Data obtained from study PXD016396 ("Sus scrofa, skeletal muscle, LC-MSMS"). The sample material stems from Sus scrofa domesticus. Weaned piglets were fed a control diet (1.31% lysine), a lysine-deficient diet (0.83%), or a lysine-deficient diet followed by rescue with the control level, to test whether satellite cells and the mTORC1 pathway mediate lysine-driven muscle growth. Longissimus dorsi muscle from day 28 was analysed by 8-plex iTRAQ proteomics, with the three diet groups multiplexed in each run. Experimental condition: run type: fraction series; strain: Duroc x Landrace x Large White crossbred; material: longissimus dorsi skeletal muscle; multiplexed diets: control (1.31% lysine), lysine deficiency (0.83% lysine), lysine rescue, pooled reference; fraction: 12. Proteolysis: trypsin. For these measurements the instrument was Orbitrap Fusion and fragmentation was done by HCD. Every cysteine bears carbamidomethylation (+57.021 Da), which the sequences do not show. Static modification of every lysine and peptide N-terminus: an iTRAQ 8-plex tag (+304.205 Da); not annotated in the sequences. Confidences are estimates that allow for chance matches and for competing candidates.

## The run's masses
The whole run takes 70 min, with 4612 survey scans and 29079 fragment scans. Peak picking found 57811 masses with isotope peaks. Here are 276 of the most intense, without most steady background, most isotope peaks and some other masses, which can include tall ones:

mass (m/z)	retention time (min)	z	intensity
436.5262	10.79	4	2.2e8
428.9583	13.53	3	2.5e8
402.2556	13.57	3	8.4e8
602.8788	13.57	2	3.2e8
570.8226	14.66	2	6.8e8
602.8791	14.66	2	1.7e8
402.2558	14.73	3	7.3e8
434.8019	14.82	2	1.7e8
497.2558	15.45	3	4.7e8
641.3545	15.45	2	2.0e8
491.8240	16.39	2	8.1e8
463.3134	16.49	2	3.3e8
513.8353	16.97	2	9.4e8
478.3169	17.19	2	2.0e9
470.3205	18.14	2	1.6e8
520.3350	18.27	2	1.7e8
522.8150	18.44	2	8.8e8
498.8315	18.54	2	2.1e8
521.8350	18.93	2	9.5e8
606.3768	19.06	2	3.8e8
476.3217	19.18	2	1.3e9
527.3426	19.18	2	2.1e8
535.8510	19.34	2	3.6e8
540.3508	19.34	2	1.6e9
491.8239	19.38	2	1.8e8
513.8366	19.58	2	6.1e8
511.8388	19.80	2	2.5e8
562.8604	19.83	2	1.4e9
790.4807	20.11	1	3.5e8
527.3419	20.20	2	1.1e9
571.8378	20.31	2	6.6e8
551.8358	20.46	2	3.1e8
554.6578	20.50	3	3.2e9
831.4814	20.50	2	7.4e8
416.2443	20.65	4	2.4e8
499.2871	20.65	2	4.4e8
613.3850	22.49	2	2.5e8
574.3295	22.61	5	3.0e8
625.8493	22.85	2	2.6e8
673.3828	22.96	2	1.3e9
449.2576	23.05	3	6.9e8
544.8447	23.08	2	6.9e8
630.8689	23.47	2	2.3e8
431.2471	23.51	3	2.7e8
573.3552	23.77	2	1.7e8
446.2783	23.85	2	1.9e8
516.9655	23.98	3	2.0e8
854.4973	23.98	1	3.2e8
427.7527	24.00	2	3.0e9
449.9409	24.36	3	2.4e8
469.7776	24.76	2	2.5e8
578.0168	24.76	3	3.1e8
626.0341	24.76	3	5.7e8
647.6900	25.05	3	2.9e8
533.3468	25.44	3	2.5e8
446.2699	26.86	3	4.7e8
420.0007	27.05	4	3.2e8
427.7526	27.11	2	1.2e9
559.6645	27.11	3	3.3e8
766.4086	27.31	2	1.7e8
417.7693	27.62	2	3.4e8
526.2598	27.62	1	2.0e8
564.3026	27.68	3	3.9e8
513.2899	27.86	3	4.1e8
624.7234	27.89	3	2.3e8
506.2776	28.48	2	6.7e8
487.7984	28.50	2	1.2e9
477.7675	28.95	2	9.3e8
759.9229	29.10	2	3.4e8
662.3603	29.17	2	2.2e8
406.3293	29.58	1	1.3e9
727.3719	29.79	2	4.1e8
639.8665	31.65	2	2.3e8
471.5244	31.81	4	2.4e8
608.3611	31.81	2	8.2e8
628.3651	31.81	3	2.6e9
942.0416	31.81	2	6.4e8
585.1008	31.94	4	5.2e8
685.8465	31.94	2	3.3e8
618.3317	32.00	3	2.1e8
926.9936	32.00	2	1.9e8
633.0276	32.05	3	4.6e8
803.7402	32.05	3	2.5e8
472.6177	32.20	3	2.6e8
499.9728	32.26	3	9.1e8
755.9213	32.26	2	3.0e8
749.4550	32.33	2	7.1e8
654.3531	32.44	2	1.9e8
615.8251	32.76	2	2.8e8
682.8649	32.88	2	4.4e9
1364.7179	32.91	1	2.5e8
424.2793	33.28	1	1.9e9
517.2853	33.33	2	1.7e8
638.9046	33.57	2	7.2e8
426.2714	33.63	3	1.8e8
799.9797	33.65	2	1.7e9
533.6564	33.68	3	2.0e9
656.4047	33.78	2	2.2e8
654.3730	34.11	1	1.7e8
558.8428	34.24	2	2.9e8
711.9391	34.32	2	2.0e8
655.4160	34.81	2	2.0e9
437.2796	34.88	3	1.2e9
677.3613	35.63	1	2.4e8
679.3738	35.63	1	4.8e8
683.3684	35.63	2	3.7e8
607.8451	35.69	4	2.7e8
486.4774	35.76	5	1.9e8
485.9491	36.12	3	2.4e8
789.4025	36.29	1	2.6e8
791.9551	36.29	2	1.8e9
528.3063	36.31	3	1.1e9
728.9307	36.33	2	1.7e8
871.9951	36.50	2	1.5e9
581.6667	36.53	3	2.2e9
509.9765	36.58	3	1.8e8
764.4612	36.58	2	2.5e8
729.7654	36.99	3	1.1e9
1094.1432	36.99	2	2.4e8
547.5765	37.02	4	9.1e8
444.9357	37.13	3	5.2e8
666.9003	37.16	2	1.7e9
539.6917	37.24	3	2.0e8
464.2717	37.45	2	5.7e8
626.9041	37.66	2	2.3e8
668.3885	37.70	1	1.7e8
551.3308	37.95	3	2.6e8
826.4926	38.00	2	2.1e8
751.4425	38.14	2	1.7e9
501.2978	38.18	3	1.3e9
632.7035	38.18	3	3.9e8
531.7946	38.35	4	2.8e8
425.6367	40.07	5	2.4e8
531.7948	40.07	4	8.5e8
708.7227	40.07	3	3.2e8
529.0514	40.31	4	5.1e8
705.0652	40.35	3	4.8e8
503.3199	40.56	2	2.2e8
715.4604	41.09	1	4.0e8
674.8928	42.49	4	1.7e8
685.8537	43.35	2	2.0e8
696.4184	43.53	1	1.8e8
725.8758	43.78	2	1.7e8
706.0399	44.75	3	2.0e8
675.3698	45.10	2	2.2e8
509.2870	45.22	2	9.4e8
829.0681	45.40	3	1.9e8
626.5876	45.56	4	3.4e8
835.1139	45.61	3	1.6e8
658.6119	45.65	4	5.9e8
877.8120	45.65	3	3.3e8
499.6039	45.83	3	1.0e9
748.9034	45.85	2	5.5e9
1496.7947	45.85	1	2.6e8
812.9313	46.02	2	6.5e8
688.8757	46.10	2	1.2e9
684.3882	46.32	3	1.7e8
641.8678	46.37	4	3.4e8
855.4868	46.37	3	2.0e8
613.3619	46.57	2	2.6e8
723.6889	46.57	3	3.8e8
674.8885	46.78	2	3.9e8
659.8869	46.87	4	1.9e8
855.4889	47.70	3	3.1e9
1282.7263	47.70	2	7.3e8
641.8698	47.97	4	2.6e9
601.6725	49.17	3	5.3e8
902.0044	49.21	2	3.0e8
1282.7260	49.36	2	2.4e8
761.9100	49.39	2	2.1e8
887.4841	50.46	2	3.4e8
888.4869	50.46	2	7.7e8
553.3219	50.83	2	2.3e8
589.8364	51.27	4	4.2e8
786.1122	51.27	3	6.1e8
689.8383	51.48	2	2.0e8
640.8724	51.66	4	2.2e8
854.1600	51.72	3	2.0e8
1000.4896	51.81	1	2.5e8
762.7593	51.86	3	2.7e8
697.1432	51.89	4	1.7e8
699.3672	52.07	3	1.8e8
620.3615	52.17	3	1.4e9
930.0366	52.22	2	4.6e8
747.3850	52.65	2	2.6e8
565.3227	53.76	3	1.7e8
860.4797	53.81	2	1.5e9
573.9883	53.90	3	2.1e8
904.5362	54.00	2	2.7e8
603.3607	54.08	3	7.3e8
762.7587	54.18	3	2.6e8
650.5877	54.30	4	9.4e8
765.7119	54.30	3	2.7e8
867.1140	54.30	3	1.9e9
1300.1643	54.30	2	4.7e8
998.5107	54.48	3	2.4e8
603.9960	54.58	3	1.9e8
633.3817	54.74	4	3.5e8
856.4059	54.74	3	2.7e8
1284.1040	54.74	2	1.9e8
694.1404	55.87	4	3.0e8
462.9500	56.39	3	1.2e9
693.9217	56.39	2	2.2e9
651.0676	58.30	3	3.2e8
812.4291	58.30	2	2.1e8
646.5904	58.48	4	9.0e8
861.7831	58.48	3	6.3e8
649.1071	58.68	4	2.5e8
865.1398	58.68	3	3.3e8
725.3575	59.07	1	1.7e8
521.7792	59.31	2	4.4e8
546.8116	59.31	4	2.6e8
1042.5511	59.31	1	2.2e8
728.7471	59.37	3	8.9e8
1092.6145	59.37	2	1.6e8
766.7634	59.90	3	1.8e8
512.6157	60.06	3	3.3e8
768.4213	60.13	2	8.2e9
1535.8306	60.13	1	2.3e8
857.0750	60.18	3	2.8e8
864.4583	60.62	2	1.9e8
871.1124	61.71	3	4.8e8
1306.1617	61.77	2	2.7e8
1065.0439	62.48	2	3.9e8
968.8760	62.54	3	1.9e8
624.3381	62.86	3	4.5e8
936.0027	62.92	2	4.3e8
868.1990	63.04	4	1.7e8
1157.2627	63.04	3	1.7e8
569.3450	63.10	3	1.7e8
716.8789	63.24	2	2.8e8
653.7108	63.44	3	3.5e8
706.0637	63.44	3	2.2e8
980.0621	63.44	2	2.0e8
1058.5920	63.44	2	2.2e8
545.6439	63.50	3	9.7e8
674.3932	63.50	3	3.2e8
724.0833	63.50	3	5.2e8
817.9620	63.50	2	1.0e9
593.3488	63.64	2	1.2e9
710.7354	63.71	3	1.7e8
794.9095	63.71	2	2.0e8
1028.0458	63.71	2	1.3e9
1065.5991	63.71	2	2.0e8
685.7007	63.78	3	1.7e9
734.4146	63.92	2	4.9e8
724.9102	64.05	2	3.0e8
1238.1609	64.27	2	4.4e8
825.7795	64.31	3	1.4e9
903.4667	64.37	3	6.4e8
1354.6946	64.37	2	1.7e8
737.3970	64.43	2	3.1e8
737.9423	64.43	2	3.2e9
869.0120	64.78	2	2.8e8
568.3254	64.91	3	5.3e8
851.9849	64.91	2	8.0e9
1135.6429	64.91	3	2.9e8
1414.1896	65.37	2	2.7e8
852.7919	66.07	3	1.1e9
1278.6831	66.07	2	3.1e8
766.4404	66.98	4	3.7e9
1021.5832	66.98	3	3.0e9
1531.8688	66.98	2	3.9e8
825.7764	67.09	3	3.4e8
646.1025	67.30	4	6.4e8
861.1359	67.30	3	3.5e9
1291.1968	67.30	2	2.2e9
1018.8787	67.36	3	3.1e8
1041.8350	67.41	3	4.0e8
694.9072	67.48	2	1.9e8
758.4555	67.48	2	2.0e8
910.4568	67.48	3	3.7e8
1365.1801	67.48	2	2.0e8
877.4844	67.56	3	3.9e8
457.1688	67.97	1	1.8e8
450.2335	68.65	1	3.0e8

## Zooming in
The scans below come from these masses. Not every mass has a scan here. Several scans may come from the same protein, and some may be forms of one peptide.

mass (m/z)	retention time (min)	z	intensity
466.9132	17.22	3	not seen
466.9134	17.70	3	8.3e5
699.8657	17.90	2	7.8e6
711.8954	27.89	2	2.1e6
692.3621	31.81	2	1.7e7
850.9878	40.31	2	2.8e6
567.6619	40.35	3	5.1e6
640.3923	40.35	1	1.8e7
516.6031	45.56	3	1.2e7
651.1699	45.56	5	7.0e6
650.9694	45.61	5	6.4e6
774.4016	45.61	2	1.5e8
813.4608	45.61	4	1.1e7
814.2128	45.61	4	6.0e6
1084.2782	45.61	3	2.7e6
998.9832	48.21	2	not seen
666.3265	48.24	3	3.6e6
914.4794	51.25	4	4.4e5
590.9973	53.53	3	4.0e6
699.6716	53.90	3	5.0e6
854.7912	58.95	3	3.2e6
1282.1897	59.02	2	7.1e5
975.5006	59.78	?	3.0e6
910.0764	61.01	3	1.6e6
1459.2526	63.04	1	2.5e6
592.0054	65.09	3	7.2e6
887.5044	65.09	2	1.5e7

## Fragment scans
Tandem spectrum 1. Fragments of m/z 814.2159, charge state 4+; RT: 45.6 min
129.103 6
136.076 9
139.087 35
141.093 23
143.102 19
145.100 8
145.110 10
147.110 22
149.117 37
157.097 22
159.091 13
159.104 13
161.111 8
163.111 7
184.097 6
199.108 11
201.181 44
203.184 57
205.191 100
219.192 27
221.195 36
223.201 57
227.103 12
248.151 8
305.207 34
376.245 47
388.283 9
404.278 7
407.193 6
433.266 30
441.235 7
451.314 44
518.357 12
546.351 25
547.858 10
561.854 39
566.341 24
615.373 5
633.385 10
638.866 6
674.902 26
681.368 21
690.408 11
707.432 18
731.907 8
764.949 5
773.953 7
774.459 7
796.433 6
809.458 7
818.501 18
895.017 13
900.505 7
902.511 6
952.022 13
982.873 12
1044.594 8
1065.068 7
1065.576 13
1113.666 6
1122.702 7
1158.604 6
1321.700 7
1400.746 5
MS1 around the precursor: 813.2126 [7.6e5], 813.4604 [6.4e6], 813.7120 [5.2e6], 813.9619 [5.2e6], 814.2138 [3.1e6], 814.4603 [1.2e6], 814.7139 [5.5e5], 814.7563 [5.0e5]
What it could be:
* AGISGKPEPTIEWYKDDK as its M+3 isotope (very high)
Fragment matches:
- 136.076: imm Y
- 159.091: imm W
- 376.245: b_1
- 433.266: b_2
- 441.235: internal EPTI
- 451.314: y_1
- 518.357: a_3
- 546.351: b_3
- 561.854: b_6^2
- 566.341: y_2
- 615.373: b_4-18
- 633.385: b_4
- 638.866: y_5^2
- 674.902: b_8^2
- 681.368: y_3
- 690.408: b_5
- 731.907: y_6^2
- 764.949: b_10-18^2
- 773.953: b_10^2
- 774.459: b_10^2 isotope
- 796.433: y_7^2
- 895.017: b_12^2
- 902.511: y_15^3
- 952.022: y_10^2
- 1065.068: y_12^2
- 1065.576: y_12^2 isotope
- 1113.666: y_4
- 1122.702: b_6
- 1400.746: b_17^2

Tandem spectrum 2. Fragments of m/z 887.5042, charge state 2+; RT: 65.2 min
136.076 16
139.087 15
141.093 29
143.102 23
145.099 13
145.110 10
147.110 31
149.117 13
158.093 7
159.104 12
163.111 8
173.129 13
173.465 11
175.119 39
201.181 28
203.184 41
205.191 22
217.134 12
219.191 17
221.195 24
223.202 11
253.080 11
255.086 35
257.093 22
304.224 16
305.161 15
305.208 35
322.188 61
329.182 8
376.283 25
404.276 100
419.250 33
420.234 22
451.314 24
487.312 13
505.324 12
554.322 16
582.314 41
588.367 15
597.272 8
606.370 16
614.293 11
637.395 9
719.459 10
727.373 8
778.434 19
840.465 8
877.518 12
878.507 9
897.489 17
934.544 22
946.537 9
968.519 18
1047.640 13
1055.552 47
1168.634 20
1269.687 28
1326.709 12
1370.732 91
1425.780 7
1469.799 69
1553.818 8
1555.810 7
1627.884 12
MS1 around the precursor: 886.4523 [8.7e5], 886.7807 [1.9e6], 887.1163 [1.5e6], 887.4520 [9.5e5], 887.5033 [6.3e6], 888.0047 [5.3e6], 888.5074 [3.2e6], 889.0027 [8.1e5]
What it could be:
* VTTISAGLIYEFR (very high)
Fragment matches:
- 136.076: imm Y
- 158.093: y_1-17
- 175.119: y_1
- 305.161: y_2-17
- 322.188: y_2
- 329.182: internal ISAG
- 376.283: a_1
- 404.276: b_1
- 487.312: b_2-18
- 505.324: b_2
- 588.367: b_3-18
- 597.272: y_4-17
- 606.370: b_3
- 614.293: y_4
- 719.459: b_4
- 727.373: y_5
- 840.465: y_6
- 877.518: b_6
- 878.507: precursor-18^2
- 897.489: y_7
- 934.544: b_7
- 968.519: y_8
- 1047.640: b_8
- 1055.552: y_9
- 1168.634: y_10
- 1269.687: y_11
- 1370.732: y_12

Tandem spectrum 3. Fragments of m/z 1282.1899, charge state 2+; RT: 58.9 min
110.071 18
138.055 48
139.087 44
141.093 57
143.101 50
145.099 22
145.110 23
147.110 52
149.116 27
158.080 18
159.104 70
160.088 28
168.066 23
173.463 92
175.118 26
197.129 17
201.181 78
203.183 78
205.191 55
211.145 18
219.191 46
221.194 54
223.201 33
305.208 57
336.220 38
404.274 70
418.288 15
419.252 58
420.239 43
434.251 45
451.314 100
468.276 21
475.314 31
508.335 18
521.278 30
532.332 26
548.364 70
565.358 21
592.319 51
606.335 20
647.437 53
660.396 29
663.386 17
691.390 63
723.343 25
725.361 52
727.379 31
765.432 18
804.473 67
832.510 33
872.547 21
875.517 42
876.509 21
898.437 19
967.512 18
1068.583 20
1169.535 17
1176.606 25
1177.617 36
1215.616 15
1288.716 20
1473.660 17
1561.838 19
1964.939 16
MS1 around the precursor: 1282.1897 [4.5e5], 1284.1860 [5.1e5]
What it could be:
* ESAVLAWDVPENDGGAPVK as its M+1 isotope (very high)
Fragment matches:
- 305.208: intact tag
- 434.251: b_1
- 451.314: y_1
- 521.278: b_2
- 592.319: b_3
- 647.437: y_3
- 691.390: b_4
- 804.473: b_5
- 832.510: y_6
- 875.517: b_6
- 1176.606: b_8
- 1177.617: b_8 isotope

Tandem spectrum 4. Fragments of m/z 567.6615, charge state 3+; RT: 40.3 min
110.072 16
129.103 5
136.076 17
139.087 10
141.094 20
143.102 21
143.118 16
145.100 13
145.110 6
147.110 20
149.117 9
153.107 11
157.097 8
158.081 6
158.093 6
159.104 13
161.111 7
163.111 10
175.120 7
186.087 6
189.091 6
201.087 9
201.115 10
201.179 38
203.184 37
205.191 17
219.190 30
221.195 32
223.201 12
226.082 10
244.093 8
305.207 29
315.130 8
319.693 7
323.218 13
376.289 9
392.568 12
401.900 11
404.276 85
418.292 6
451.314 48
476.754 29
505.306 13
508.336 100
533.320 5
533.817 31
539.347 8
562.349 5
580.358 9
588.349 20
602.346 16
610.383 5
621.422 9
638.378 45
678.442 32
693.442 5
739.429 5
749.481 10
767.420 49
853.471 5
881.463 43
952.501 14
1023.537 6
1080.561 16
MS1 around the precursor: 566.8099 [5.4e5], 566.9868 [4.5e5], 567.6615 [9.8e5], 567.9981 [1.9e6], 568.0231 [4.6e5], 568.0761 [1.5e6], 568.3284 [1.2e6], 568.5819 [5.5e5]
What it could be:
* VYAENAAGIGK (very high)
Fragment matches:
- 136.076: imm Y
- 158.093: internal NA-28
- 186.087: internal NA
- 201.087: internal AE
- 226.082: internal EN-18
- 244.093: internal EN
- 315.130: internal AEN
- 376.289: a_1
- 404.276: b_1
- 451.314: y_1
- 508.336: y_2
- 539.347: a_2
- 610.383: a_3
- 621.422: y_3
- 638.378: b_3
- 678.442: y_4
- 739.429: a_4
- 749.481: y_5
- 767.420: b_4
- 853.471: a_5
- 881.463: b_5
- 952.501: b_6
- 1023.537: b_7
- 1080.561: b_8

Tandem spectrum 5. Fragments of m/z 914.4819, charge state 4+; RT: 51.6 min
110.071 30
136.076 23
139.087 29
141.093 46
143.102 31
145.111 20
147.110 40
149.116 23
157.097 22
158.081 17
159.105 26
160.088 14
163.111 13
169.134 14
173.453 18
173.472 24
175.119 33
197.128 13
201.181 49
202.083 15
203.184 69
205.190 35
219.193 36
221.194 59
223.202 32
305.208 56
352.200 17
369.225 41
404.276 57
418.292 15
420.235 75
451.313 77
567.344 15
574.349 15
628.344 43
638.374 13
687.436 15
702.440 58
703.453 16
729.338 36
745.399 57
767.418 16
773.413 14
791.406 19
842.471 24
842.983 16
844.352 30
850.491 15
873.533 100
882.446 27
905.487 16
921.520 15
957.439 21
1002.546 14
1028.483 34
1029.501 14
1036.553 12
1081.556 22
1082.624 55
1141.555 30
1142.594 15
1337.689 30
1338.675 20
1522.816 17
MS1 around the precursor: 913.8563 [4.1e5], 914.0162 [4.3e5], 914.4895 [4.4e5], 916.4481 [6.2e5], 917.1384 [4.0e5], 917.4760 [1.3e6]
Against scan 4, the neutral mass is about 1953.94 Da heavier. Recurring here: scan 4's b_1, b_3 and b_4.
What it could be:
* VYAEN(deam)AAGIGKPSHPSEPVLAIDACEPPR (high)
Fragment matches:
- 110.071: imm H
- 136.076: imm Y
- 175.119: y_1
- 352.200: y_3-17
- 369.225: y_3
- 404.276: b_1
- 567.344: b_2
- 638.374: b_3
- 729.338: y_6
- 767.418: b_4
- 773.413: b_17^3
- 842.471: b_11^2
- 844.352: y_7
- 882.446: b_5
- 957.439: y_8
- 1028.483: y_9
- 1081.556: b_8
- 1141.555: y_10
- 1337.689: y_12

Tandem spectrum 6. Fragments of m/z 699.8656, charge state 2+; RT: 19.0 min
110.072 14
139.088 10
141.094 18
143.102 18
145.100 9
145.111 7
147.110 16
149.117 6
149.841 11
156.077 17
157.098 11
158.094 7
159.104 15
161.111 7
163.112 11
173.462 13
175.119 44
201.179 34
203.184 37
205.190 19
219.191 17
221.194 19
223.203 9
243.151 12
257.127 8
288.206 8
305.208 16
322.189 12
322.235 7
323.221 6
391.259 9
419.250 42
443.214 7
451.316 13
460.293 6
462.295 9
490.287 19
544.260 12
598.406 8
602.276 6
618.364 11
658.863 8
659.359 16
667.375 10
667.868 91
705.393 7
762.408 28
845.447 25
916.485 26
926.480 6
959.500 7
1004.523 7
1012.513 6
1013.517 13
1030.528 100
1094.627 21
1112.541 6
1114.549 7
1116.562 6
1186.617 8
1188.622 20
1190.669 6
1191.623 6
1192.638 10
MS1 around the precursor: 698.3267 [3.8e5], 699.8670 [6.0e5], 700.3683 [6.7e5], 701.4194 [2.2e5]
What it could be:
* NAM(ox)GSASATIR (very high)
Fragment matches:
- 158.094: y_1-17
- 175.119: y_1
- 288.206: y_2
- 391.259: a_1
- 419.250: b_1
- 460.293: y_4
- 462.295: a_2
- 490.287: b_2
- 618.364: y_6
- 667.868: precursor-64^2
- 705.393: y_7
- 762.408: y_8
- 845.447: y_9-64
- 916.485: y_10-64

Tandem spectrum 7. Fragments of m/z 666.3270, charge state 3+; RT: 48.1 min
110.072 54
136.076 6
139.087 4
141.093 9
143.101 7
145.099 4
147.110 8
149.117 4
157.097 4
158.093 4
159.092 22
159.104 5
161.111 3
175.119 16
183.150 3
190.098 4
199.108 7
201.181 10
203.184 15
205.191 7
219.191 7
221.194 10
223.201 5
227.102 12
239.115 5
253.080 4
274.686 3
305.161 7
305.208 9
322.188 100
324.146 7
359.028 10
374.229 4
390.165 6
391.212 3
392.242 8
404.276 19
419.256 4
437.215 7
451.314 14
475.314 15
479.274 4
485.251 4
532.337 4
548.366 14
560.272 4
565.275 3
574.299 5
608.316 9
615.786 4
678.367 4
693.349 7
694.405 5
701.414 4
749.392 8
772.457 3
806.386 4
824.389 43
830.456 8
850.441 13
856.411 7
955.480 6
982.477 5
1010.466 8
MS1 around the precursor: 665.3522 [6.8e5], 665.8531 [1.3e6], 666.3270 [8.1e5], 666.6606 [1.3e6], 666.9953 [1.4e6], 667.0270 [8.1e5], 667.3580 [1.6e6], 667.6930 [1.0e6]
What it could be:
* SSETDWHTAIQN(deam)FR (very high)
Fragment matches:
- 110.072: imm H
- 158.093: y_1-17
- 159.092: imm W
- 175.119: y_1
- 239.115: internal HT
- 305.161: y_2-17
- 322.188: y_2
- 324.146: internal WH
- 392.242: b_1
- 437.215: y_3
- 479.274: b_2
- 485.251: y_8-18^2
- 565.275: y_4
- 608.316: b_3
- 615.786: b_8-18^2
- 678.367: y_5
- 749.392: y_6
- 806.386: b_5-18
- 824.389: b_5
- 850.441: y_7
- 982.477: a_6
- 1010.466: b_6

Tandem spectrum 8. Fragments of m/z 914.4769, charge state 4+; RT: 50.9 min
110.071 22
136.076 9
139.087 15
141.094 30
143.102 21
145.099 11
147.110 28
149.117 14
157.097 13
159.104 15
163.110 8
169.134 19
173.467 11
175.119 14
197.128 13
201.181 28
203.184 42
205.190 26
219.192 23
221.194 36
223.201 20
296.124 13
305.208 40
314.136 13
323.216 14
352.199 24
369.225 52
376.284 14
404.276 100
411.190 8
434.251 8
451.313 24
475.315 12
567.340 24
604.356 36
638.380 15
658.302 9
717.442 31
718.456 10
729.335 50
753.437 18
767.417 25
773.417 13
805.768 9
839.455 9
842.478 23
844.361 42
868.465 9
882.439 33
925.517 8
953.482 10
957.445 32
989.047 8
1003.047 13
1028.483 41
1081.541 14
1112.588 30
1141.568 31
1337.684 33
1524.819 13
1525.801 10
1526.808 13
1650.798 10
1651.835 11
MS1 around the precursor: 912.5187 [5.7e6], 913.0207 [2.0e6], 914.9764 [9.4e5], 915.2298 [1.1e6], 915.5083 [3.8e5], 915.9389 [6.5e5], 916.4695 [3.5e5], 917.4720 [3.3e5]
Same precursor as scan 5. Recurring here: scan 5's y_1, y_3, y_6, y_7, y_8, y_9, y_10 and y_12.
What it could be:
* VYAEN(deam)AAGIGKPSHPSEPVLAIDACEPPR (very high)
Fragment matches:
- 110.071: imm H
- 136.076: imm Y
- 169.134: internal PV-28
- 175.119: y_1
- 197.128: internal PV
- 296.124: internal PSE-18
- 314.136: internal PSE
- 352.199: y_3-17
- 369.225: y_3
- 376.284: a_1
- 404.276: b_1
- 567.340: b_2
- 638.380: b_3
- 658.302: y_5
- 729.335: y_6
- 767.417: b_4
- 773.417: b_17^3
- 805.768: b_18^3
- 842.478: b_11^2
- 844.361: y_7
- 882.439: b_5
- 925.517: b_13-18^2
- 953.482: b_6
- 957.445: y_8
- 1003.047: b_14^2
- 1028.483: y_9
- 1081.541: b_8
- 1141.568: y_10
- 1337.684: y_12
- 1650.798: y_15

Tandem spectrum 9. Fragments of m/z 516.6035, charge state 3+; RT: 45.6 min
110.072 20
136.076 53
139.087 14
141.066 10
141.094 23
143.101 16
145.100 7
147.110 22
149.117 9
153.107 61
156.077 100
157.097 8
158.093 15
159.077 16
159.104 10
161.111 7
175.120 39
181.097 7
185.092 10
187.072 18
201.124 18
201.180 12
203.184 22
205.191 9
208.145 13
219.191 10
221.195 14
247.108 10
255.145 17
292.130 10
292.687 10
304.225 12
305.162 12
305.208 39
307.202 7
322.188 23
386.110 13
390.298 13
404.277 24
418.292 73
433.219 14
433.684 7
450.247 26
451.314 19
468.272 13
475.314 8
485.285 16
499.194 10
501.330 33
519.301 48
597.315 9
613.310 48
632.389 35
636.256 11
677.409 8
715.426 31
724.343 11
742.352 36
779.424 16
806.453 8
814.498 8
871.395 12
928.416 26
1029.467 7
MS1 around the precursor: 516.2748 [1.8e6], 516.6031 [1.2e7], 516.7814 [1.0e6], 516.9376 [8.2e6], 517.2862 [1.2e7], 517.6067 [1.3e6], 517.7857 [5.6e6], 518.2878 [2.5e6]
What it could be:
* LTTGEEYQFR (very high)
Fragment matches:
- 136.076: imm Y
- 158.093: y_1-17
- 175.120: y_1
- 305.162: y_2-17
- 322.188: y_2
- 390.298: a_1
- 418.292: b_1
- 433.219: y_3-17
- 450.247: y_3
- 501.330: b_2-18
- 613.310: y_4
- 677.409: b_4
- 724.343: y_5-18
- 742.352: y_5
- 806.453: b_5
- 871.395: y_6
- 928.416: y_7
- 1029.467: y_8

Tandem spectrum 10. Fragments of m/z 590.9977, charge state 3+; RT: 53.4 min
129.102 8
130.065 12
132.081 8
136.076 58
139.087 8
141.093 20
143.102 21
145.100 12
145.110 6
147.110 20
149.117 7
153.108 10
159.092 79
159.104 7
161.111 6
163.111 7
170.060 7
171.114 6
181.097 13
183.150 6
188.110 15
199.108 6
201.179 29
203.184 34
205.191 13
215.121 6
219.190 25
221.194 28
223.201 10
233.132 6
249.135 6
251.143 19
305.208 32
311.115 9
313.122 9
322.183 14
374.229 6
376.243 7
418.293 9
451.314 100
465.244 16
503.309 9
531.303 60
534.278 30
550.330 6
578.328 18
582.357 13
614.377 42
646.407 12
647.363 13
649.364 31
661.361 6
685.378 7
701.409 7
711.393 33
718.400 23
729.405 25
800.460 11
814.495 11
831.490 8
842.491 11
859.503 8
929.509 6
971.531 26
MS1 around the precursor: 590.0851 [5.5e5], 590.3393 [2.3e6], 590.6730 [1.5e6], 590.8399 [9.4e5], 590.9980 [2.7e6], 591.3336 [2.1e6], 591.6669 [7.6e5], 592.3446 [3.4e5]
What it could be:
* PEPTIEWYK (very high)
Fragment matches:
- 136.076: imm Y
- 159.092: imm W
- 171.114: internal PT-28
- 181.097: internal PT-18
- 199.108: internal PT
- 451.314: y_1
- 503.309: a_2
- 531.303: b_2
- 614.377: y_2
- 685.378: y_8^2
- 701.409: a_4
- 711.393: b_4-18
- 729.405: b_4
- 800.460: y_3
- 814.495: a_5
- 842.491: b_5
- 929.509: y_4
- 971.531: b_6

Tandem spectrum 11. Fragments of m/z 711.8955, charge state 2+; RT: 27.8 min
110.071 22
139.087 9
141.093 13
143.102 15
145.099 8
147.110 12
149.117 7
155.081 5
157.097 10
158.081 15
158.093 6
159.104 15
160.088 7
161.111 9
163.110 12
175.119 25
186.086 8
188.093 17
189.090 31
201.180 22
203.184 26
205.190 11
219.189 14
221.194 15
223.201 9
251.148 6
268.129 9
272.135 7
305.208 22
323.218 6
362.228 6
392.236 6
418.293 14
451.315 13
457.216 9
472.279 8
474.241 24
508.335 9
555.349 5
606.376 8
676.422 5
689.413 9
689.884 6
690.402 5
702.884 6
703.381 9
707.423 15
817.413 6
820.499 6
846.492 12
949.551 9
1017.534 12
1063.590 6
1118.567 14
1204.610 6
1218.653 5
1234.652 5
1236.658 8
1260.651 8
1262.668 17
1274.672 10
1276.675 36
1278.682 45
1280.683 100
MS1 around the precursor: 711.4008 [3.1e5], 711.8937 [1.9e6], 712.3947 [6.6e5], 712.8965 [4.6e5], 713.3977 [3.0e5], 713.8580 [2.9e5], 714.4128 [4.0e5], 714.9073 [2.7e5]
What it could be:
* TSLTIENANR (very high)
Fragment matches:
- 158.093: y_1-17
- 175.119: y_1
- 272.135: y_2-17
- 457.216: y_4-17
- 474.241: y_4
- 606.376: b_3
- 689.413: b_4-18
- 702.884: precursor-18^2
- 703.381: precursor-17^2
- 707.423: b_4
- 817.413: y_7
- 820.499: b_5
- 949.551: b_6
- 1017.534: y_9
- 1063.590: b_7

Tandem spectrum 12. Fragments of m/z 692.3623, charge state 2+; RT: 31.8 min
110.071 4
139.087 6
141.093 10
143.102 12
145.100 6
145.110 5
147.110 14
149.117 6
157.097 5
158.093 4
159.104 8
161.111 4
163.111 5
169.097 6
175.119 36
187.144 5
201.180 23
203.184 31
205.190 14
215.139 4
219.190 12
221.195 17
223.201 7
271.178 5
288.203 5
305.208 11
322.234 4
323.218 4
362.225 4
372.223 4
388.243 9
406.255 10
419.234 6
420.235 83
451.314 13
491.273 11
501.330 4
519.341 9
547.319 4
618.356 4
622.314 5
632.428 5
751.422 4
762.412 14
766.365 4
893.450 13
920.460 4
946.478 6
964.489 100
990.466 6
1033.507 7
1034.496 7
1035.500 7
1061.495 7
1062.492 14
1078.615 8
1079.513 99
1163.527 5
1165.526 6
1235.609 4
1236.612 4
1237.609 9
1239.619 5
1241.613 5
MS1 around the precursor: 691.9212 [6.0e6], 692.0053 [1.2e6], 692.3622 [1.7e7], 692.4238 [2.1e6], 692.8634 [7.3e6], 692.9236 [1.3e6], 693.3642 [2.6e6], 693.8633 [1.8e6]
Relative to scan 6, this peptide measures about 15.01 Da lighter. The peaks in common include scan 6's y_1, y_2, y_6 and y_8.
What it could be:
* N(deam)AMGSASATIR (very high)
Fragment matches:
- 158.093: y_1-17
- 175.119: y_1
- 187.144: internal TI-28
- 215.139: internal TI
- 271.178: y_2-17
- 288.203: y_2
- 372.223: y_3-17
- 420.235: b_1
- 491.273: b_2
- 547.319: y_5
- 618.356: y_6
- 622.314: b_3
- 762.412: y_8
- 766.365: b_5
- 893.450: y_9
- 946.478: y_10-18
- 964.489: y_10
- 1079.513: b_9-17

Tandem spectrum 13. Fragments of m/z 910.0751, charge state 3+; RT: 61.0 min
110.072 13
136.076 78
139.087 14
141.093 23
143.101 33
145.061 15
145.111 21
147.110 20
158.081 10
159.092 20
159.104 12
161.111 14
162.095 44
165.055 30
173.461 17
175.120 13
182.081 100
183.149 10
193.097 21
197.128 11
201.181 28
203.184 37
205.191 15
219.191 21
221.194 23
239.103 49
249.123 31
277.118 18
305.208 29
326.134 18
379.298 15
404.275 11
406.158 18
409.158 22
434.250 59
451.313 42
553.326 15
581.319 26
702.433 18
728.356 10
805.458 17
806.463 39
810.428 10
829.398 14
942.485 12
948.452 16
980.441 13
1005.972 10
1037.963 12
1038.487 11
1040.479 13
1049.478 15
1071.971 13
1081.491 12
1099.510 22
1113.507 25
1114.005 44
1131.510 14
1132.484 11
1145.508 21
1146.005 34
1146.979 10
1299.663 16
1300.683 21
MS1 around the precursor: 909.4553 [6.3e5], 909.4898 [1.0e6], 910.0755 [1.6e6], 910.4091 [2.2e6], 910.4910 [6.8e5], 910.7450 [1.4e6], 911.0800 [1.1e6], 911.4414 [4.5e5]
What it could be:
* EFM(ox)TLCWSRPESDGGSEISGY (very high)
Fragment matches:
- 136.076: imm Y
- 159.092: imm W
- 182.081: y_1
- 239.103: y_2
- 305.208: intact tag
- 326.134: y_3
- 434.250: b_1
- 553.326: a_2
- 581.319: b_2
- 728.356: b_3
- 829.398: b_4
- 942.485: b_5
- 980.441: b_13^2
- 1071.971: b_16-18^2
- 1145.508: b_17^2
- 1146.005: b_17^2 isotope

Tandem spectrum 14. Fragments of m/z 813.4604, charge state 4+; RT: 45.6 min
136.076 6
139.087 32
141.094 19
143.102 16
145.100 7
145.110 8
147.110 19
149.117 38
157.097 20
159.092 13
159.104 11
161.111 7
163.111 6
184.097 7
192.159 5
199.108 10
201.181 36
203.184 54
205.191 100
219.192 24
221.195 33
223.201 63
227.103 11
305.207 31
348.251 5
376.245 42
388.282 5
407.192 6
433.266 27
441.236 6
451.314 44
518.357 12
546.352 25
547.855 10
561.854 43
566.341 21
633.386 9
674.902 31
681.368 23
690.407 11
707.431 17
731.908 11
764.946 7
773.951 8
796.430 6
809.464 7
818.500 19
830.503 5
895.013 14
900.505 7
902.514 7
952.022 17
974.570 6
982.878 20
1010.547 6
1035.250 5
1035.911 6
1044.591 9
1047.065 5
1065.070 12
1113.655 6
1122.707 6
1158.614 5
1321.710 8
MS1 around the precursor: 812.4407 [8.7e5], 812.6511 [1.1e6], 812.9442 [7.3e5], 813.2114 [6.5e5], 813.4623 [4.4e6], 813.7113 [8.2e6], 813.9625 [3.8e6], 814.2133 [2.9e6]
What it could be:
* AGISGKPEPTIEWYKDDK (very high)
Fragment matches:
- 136.076: imm Y
- 159.092: imm W
- 348.251: a_1
- 376.245: b_1
- 433.266: b_2
- 451.314: y_1
- 518.357: a_3
- 546.352: b_3
- 561.854: b_6^2
- 566.341: y_2
- 633.386: b_4
- 674.902: b_8^2
- 681.368: y_3
- 690.407: b_5
- 731.908: y_6^2
- 764.946: b_10-18^2
- 773.951: b_10^2
- 796.430: y_7^2
- 830.503: b_11^2
- 895.013: b_12^2
- 902.514: y_15^3
- 952.022: y_10^2
- 1065.070: y_12^2
- 1113.655: y_4
- 1122.707: b_6

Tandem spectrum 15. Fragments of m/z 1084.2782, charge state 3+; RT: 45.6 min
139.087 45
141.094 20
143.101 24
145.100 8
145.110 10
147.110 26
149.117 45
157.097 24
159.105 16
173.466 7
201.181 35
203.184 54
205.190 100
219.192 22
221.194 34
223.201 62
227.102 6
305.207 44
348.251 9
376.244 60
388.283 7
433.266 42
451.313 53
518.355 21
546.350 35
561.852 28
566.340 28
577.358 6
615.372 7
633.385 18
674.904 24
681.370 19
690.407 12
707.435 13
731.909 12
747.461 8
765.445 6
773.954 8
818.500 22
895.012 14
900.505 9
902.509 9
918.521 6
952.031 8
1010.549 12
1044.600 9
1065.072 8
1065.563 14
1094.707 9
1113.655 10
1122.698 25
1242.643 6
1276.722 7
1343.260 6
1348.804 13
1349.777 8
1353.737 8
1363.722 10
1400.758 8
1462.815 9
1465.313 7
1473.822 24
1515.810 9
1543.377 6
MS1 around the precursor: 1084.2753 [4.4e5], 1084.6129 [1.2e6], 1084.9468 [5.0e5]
The same neutral mass as scan 14, in a different charge state and at about the same time. Recurring here: that scan's b_12^2, y_1, y_2, y_3, y_4, y_6^2, y_10^2 and y_12^2.
What it could be:
* AGISGKPEPTIEWYKDDK (very high)
Fragment matches:
- 348.251: a_1
- 376.244: b_1
- 433.266: b_2
- 451.313: y_1
- 518.355: a_3
- 546.350: b_3
- 561.852: b_6^2
- 566.340: y_2
- 577.358: internal SGK
- 615.372: b_4-18
- 633.385: b_4
- 674.904: b_8^2
- 681.370: y_3
- 690.407: b_5
- 731.909: y_6^2
- 765.445: b_10-17^2
- 773.954: b_10^2
- 895.012: b_12^2
- 952.031: y_10^2
- 1065.072: y_12^2
- 1094.707: a_6
- 1113.655: y_4
- 1122.698: b_6
- 1276.722: y_5
- 1343.260: b_16^2
- 1348.804: b_8
- 1400.758: b_17^2
- 1462.815: y_6

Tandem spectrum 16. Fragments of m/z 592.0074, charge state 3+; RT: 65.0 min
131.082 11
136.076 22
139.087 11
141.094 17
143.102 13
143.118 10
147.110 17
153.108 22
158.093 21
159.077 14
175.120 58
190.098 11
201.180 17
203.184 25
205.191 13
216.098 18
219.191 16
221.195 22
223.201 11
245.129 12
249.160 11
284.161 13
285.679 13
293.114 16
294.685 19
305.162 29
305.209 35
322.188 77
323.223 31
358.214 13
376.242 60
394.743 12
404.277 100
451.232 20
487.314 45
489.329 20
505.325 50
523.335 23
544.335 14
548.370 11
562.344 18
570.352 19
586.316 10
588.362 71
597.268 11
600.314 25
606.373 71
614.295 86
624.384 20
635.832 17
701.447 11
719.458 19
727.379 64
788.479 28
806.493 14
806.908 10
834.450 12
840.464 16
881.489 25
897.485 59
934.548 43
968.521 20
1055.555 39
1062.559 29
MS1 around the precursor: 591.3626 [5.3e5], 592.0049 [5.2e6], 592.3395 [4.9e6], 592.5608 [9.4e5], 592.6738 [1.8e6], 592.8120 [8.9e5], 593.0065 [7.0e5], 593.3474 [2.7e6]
The same neutral mass as scan 2, at another charge and at about the same time. Recurring here: that scan's y_1, y_2, y_4, y_5, y_6, y_7, y_8 and y_9.
What it could be:
* VTTISAGLIYEFR (very high)
Fragment matches:
- 131.082: internal SA-28
- 136.076: imm Y
- 158.093: y_1-17
- 159.077: internal SA
- 175.120: y_1
- 216.098: internal SAG
- 293.114: internal YE
- 305.162: y_2-17
- 322.188: y_2
- 404.277: b_1
- 451.232: y_3
- 487.314: b_2-18
- 505.325: b_2
- 588.362: b_3-18
- 597.268: y_4-17
- 606.373: b_3
- 614.295: y_4
- 701.447: b_4-18
- 719.458: b_4
- 727.379: y_5
- 788.479: b_5-18
- 806.493: b_5
- 840.464: y_6
- 897.485: y_7
- 934.548: b_7
- 968.521: y_8
- 1055.555: y_9

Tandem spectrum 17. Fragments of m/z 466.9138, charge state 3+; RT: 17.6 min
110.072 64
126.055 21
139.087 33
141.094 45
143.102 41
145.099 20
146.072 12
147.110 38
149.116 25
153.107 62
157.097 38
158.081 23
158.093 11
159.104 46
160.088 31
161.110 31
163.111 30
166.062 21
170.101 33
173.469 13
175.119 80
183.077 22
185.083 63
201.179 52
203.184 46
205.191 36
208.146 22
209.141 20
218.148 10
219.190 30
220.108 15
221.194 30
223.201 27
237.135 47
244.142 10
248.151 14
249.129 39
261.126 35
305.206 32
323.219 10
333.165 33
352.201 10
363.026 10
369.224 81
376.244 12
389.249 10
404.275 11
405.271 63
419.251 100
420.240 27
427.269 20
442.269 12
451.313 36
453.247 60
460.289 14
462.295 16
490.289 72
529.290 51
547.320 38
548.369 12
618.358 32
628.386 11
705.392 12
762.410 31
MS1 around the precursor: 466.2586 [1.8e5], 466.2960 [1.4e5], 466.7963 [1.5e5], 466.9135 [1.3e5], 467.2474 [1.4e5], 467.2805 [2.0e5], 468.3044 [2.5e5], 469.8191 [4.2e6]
The same neutral mass as scan 6, at another charge. Recurring here: that scan's b_1, b_2, y_1, y_4, y_6, y_7 and y_8.
What it could be:
* NAM(ox)GSASATIR (very high)
Fragment matches:
- 158.093: y_1-17
- 175.119: y_1
- 389.249: y_3
- 419.251: b_1
- 442.269: y_4-18
- 460.289: y_4
- 462.295: a_2
- 490.289: b_2
- 547.320: y_5
- 618.358: y_6
- 705.392: y_7
- 762.410: y_8

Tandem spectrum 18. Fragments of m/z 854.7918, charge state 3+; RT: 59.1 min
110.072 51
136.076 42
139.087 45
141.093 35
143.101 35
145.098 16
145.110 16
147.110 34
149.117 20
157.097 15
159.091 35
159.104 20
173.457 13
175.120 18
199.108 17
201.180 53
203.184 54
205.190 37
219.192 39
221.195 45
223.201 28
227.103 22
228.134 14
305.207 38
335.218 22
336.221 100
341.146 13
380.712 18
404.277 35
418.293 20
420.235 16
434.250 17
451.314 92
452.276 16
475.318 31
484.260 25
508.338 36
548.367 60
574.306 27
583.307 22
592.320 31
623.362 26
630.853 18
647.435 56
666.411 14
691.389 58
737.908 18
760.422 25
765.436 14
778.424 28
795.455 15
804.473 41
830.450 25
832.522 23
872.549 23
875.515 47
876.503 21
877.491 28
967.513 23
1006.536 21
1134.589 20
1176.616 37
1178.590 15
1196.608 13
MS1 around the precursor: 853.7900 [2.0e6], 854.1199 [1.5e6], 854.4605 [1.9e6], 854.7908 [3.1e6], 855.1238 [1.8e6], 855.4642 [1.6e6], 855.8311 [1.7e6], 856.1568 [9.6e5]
What it could be:
* ESAVLAWDVPENDGGAPVK (very high)
Fragment matches:
- 159.091: imm W
- 341.146: internal PEN
- 434.250: b_1
- 451.314: y_1
- 574.306: b_3-18
- 592.320: b_3
- 647.435: y_3
- 691.389: b_4
- 804.473: b_5
- 832.522: y_6
- 875.515: b_6
- 1176.616: b_8

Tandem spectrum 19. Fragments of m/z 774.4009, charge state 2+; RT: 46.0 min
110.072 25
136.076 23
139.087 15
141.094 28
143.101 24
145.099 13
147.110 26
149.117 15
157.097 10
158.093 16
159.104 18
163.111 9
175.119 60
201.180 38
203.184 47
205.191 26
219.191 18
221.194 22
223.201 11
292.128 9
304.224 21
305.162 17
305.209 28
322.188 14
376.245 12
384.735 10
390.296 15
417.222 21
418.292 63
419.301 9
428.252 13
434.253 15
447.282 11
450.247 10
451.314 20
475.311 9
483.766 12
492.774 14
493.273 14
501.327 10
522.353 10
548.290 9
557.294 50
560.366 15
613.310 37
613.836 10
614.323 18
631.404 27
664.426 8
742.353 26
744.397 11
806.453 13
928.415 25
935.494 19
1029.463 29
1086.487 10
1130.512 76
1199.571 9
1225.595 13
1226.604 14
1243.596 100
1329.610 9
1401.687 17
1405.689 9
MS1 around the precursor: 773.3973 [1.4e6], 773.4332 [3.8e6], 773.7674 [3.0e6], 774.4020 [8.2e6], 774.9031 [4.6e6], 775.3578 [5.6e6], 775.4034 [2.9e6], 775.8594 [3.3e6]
Same neutral mass as scan 9, in a different charge state and at about the same time. The peaks in common include that scan's b_5, y_1, y_2, y_3, y_4, y_5, y_7 and y_8.
What it could be:
* LTTGEEYQFR (very high)
Fragment matches:
- 136.076: imm Y
- 158.093: y_1-17
- 175.119: y_1
- 305.162: y_2-17
- 322.188: y_2
- 390.296: a_1
- 418.292: b_1
- 450.247: y_3
- 501.327: b_2-18
- 613.310: y_4
- 742.353: y_5
- 806.453: b_5
- 928.415: y_7
- 935.494: b_6
- 1029.463: y_8
- 1130.512: y_9

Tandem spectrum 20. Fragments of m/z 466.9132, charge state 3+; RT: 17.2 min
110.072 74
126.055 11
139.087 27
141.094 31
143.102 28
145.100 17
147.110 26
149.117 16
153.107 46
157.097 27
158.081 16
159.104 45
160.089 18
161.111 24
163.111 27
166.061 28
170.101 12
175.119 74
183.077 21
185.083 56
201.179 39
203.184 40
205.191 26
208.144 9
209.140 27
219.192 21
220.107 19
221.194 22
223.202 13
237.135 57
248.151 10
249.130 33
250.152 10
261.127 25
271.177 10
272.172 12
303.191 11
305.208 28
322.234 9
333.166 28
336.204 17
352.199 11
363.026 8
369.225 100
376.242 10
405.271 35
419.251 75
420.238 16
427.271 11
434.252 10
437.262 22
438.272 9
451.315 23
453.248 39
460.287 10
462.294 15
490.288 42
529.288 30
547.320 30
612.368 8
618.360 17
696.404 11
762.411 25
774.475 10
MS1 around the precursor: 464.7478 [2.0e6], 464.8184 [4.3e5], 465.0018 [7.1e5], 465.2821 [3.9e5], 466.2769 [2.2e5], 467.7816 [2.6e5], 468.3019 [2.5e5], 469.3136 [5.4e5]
Same neutral mass as scan 6, at another charge, but 2 min earlier. Recurring here: that scan's b_1, b_2, y_1, y_4, y_6 and y_8.
What it could be:
* NAM(ox)GSASATIR (very high)
Fragment matches:
- 175.119: y_1
- 271.177: y_2-17
- 419.251: b_1
- 460.287: y_4
- 462.294: a_2
- 490.288: b_2
- 547.320: y_5
- 618.360: y_6
- 762.411: y_8

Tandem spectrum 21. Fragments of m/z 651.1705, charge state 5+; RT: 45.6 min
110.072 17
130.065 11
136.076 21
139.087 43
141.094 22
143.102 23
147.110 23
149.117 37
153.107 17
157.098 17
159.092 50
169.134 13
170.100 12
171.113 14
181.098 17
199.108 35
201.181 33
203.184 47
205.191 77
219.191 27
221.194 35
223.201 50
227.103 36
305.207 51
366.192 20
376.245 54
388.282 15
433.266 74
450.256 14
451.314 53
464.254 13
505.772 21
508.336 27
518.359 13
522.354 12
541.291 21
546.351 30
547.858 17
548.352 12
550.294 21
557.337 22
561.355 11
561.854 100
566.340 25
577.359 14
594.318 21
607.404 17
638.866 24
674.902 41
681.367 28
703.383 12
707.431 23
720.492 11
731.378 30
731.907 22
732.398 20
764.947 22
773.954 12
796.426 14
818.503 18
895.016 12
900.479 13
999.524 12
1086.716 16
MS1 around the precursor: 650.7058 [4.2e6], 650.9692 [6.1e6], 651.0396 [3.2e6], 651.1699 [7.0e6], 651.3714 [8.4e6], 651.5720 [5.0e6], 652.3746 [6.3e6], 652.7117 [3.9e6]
What it could be:
* AGISGKPEPTIEWYKDDK as its M+1 isotope (very high)
Fragment matches:
- 136.076: imm Y
- 159.092: imm W
- 376.245: b_1
- 433.266: b_2
- 451.314: y_1
- 518.359: a_3
- 546.351: b_3
- 557.337: y_4^2
- 561.854: b_6^2
- 566.340: y_2
- 577.359: internal SGK
- 638.866: y_5^2
- 674.902: b_8^2
- 681.367: y_3
- 731.907: y_6^2
- 764.947: b_10-18^2
- 773.954: b_10^2
- 796.426: y_7^2
- 895.016: b_12^2

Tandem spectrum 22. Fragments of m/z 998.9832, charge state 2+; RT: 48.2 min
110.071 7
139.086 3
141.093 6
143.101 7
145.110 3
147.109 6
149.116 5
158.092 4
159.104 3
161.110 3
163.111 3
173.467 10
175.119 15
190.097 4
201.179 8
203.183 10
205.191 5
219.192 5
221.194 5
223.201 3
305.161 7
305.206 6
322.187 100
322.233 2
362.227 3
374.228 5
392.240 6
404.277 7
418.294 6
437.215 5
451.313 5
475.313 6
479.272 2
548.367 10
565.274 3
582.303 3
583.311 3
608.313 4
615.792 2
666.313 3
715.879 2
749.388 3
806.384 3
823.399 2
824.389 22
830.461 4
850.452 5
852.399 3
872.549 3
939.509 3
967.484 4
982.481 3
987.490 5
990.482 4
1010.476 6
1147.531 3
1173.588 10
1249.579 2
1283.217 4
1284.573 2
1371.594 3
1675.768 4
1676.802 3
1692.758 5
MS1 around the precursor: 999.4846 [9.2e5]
The same neutral mass as scan 7, in a different charge state and at about the same time. Shared peaks include that scan's b_5, b_6, y_1, y_2, y_3, y_4, y_6 and y_7.
What it could be:
* SSETDWHTAIQN(deam)FR (very high)
Fragment matches:
- 110.071: imm H
- 158.092: y_1-17
- 175.119: y_1
- 305.161: y_2-17
- 322.187: y_2
- 392.240: b_1
- 437.215: y_3
- 479.272: b_2
- 565.274: y_4
- 608.313: b_3
- 615.792: b_8-18^2
- 749.388: y_6
- 806.384: b_5-18
- 824.389: b_5
- 850.452: y_7
- 982.481: a_6
- 987.490: y_8
- 990.482: precursor-17^2
- 1010.476: b_6
- 1147.531: b_7
- 1173.588: y_9
- 1675.768: b_12

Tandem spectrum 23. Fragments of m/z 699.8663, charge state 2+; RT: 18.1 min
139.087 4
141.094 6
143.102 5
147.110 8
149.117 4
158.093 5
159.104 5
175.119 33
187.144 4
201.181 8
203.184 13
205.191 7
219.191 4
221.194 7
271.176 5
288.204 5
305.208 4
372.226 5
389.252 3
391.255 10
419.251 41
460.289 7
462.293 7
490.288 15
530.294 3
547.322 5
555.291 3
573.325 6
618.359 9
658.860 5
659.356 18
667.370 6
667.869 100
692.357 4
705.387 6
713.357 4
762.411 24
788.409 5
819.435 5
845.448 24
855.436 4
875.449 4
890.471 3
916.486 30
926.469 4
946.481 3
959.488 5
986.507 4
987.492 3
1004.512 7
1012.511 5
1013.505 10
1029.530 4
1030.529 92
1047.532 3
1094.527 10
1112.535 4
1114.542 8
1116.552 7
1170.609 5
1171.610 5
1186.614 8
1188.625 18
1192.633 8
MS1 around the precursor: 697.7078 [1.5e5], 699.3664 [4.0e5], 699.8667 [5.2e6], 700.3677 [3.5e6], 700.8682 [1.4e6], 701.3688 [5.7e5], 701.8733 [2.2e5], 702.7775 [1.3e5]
Same neutral mass as scan 20, in a different charge state. Shared peaks include scan 20's b_1, b_2, y_1, y_4, y_5, y_6 and y_8.
What it could be:
* NAM(ox)GSASATIR (very high)
Fragment matches:
- 158.093: y_1-17
- 175.119: y_1
- 271.176: y_2-17
- 288.204: y_2
- 372.226: y_3-17
- 389.252: y_3
- 419.251: b_1
- 460.289: y_4
- 462.293: a_2
- 490.288: b_2
- 530.294: y_5-17
- 547.322: y_5
- 618.359: y_6
- 667.869: precursor-64^2
- 705.387: y_7
- 762.411: y_8
- 845.448: y_9-64
- 875.449: b_7-64
- 916.486: y_10-64
- 1047.532: b_9-64

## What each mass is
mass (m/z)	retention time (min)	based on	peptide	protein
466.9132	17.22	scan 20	NAM(ox)GSASATIR	Titin (A0A480SN35)
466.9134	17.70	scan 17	NAM(ox)GSASATIR	Titin (A0A480SN35)
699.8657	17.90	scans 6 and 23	NAM(ox)GSASATIR	Titin (A0A480SN35)
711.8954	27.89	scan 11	TSLTIENANR	Titin (A0A480SN35)
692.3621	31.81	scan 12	N(deam)AMGSASATIR	Titin (A0A480SN35)
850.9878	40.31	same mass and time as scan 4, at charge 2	VYAENAAGIGK	Titin (A0A480SN35)
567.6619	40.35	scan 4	VYAENAAGIGK	Titin (A0A480SN35)
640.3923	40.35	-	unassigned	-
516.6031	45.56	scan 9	LTTGEEYQFR	Titin (A0A480SN35)
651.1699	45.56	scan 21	AGISGKPEPTIEWYKDDK as its M+1 isotope	Titin (A0A480SN35)
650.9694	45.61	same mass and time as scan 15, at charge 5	AGISGKPEPTIEWYKDDK	Titin (A0A480SN35)
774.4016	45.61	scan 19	LTTGEEYQFR	Titin (A0A480SN35)
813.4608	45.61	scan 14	AGISGKPEPTIEWYKDDK	Titin (A0A480SN35)
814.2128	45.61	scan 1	AGISGKPEPTIEWYKDDK as its M+3 isotope	Titin (A0A480SN35)
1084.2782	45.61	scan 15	AGISGKPEPTIEWYKDDK	Titin (A0A480SN35)
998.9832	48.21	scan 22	SSETDWHTAIQN(deam)FR	Titin (A0A480SN35)
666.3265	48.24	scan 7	SSETDWHTAIQN(deam)FR	Titin (A0A480SN35)
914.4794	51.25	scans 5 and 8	VYAEN(deam)AAGIGKPSHPSEPVLAIDACEPPR	Titin (A0A480SN35)
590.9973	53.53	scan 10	PEPTIEWYK	Titin (A0A480SN35)
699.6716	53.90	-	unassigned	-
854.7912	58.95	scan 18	ESAVLAWDVPENDGGAPVK	Titin (A0A480SN35)
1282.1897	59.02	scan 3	ESAVLAWDVPENDGGAPVK as its M+1 isotope	Titin (A0A480SN35)
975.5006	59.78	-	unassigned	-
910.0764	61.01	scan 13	EFM(ox)TLCWSRPESDGGSEISGY	Titin (A0A480SN35)
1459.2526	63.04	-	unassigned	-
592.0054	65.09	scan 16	VTTISAGLIYEFR	Titin (A0A480SN35)
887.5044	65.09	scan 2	VTTISAGLIYEFR	Titin (A0A480SN35)

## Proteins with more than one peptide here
- Scans 1, 2, 3, 4, 5, 6, 7, 8, 9, 10, 11, 12, 13, 14, 15, 16, 17, 18, 19, 20, 21, 22 and 23: 11 peptides of Titin (A0A480SN35). These scans cover residues 20772-20792, 20900-20913, 21015-21024, 21067-21085, 21409-21418, 21506-21547, 21669-21686 and 21724-21734 of its 28113 residues.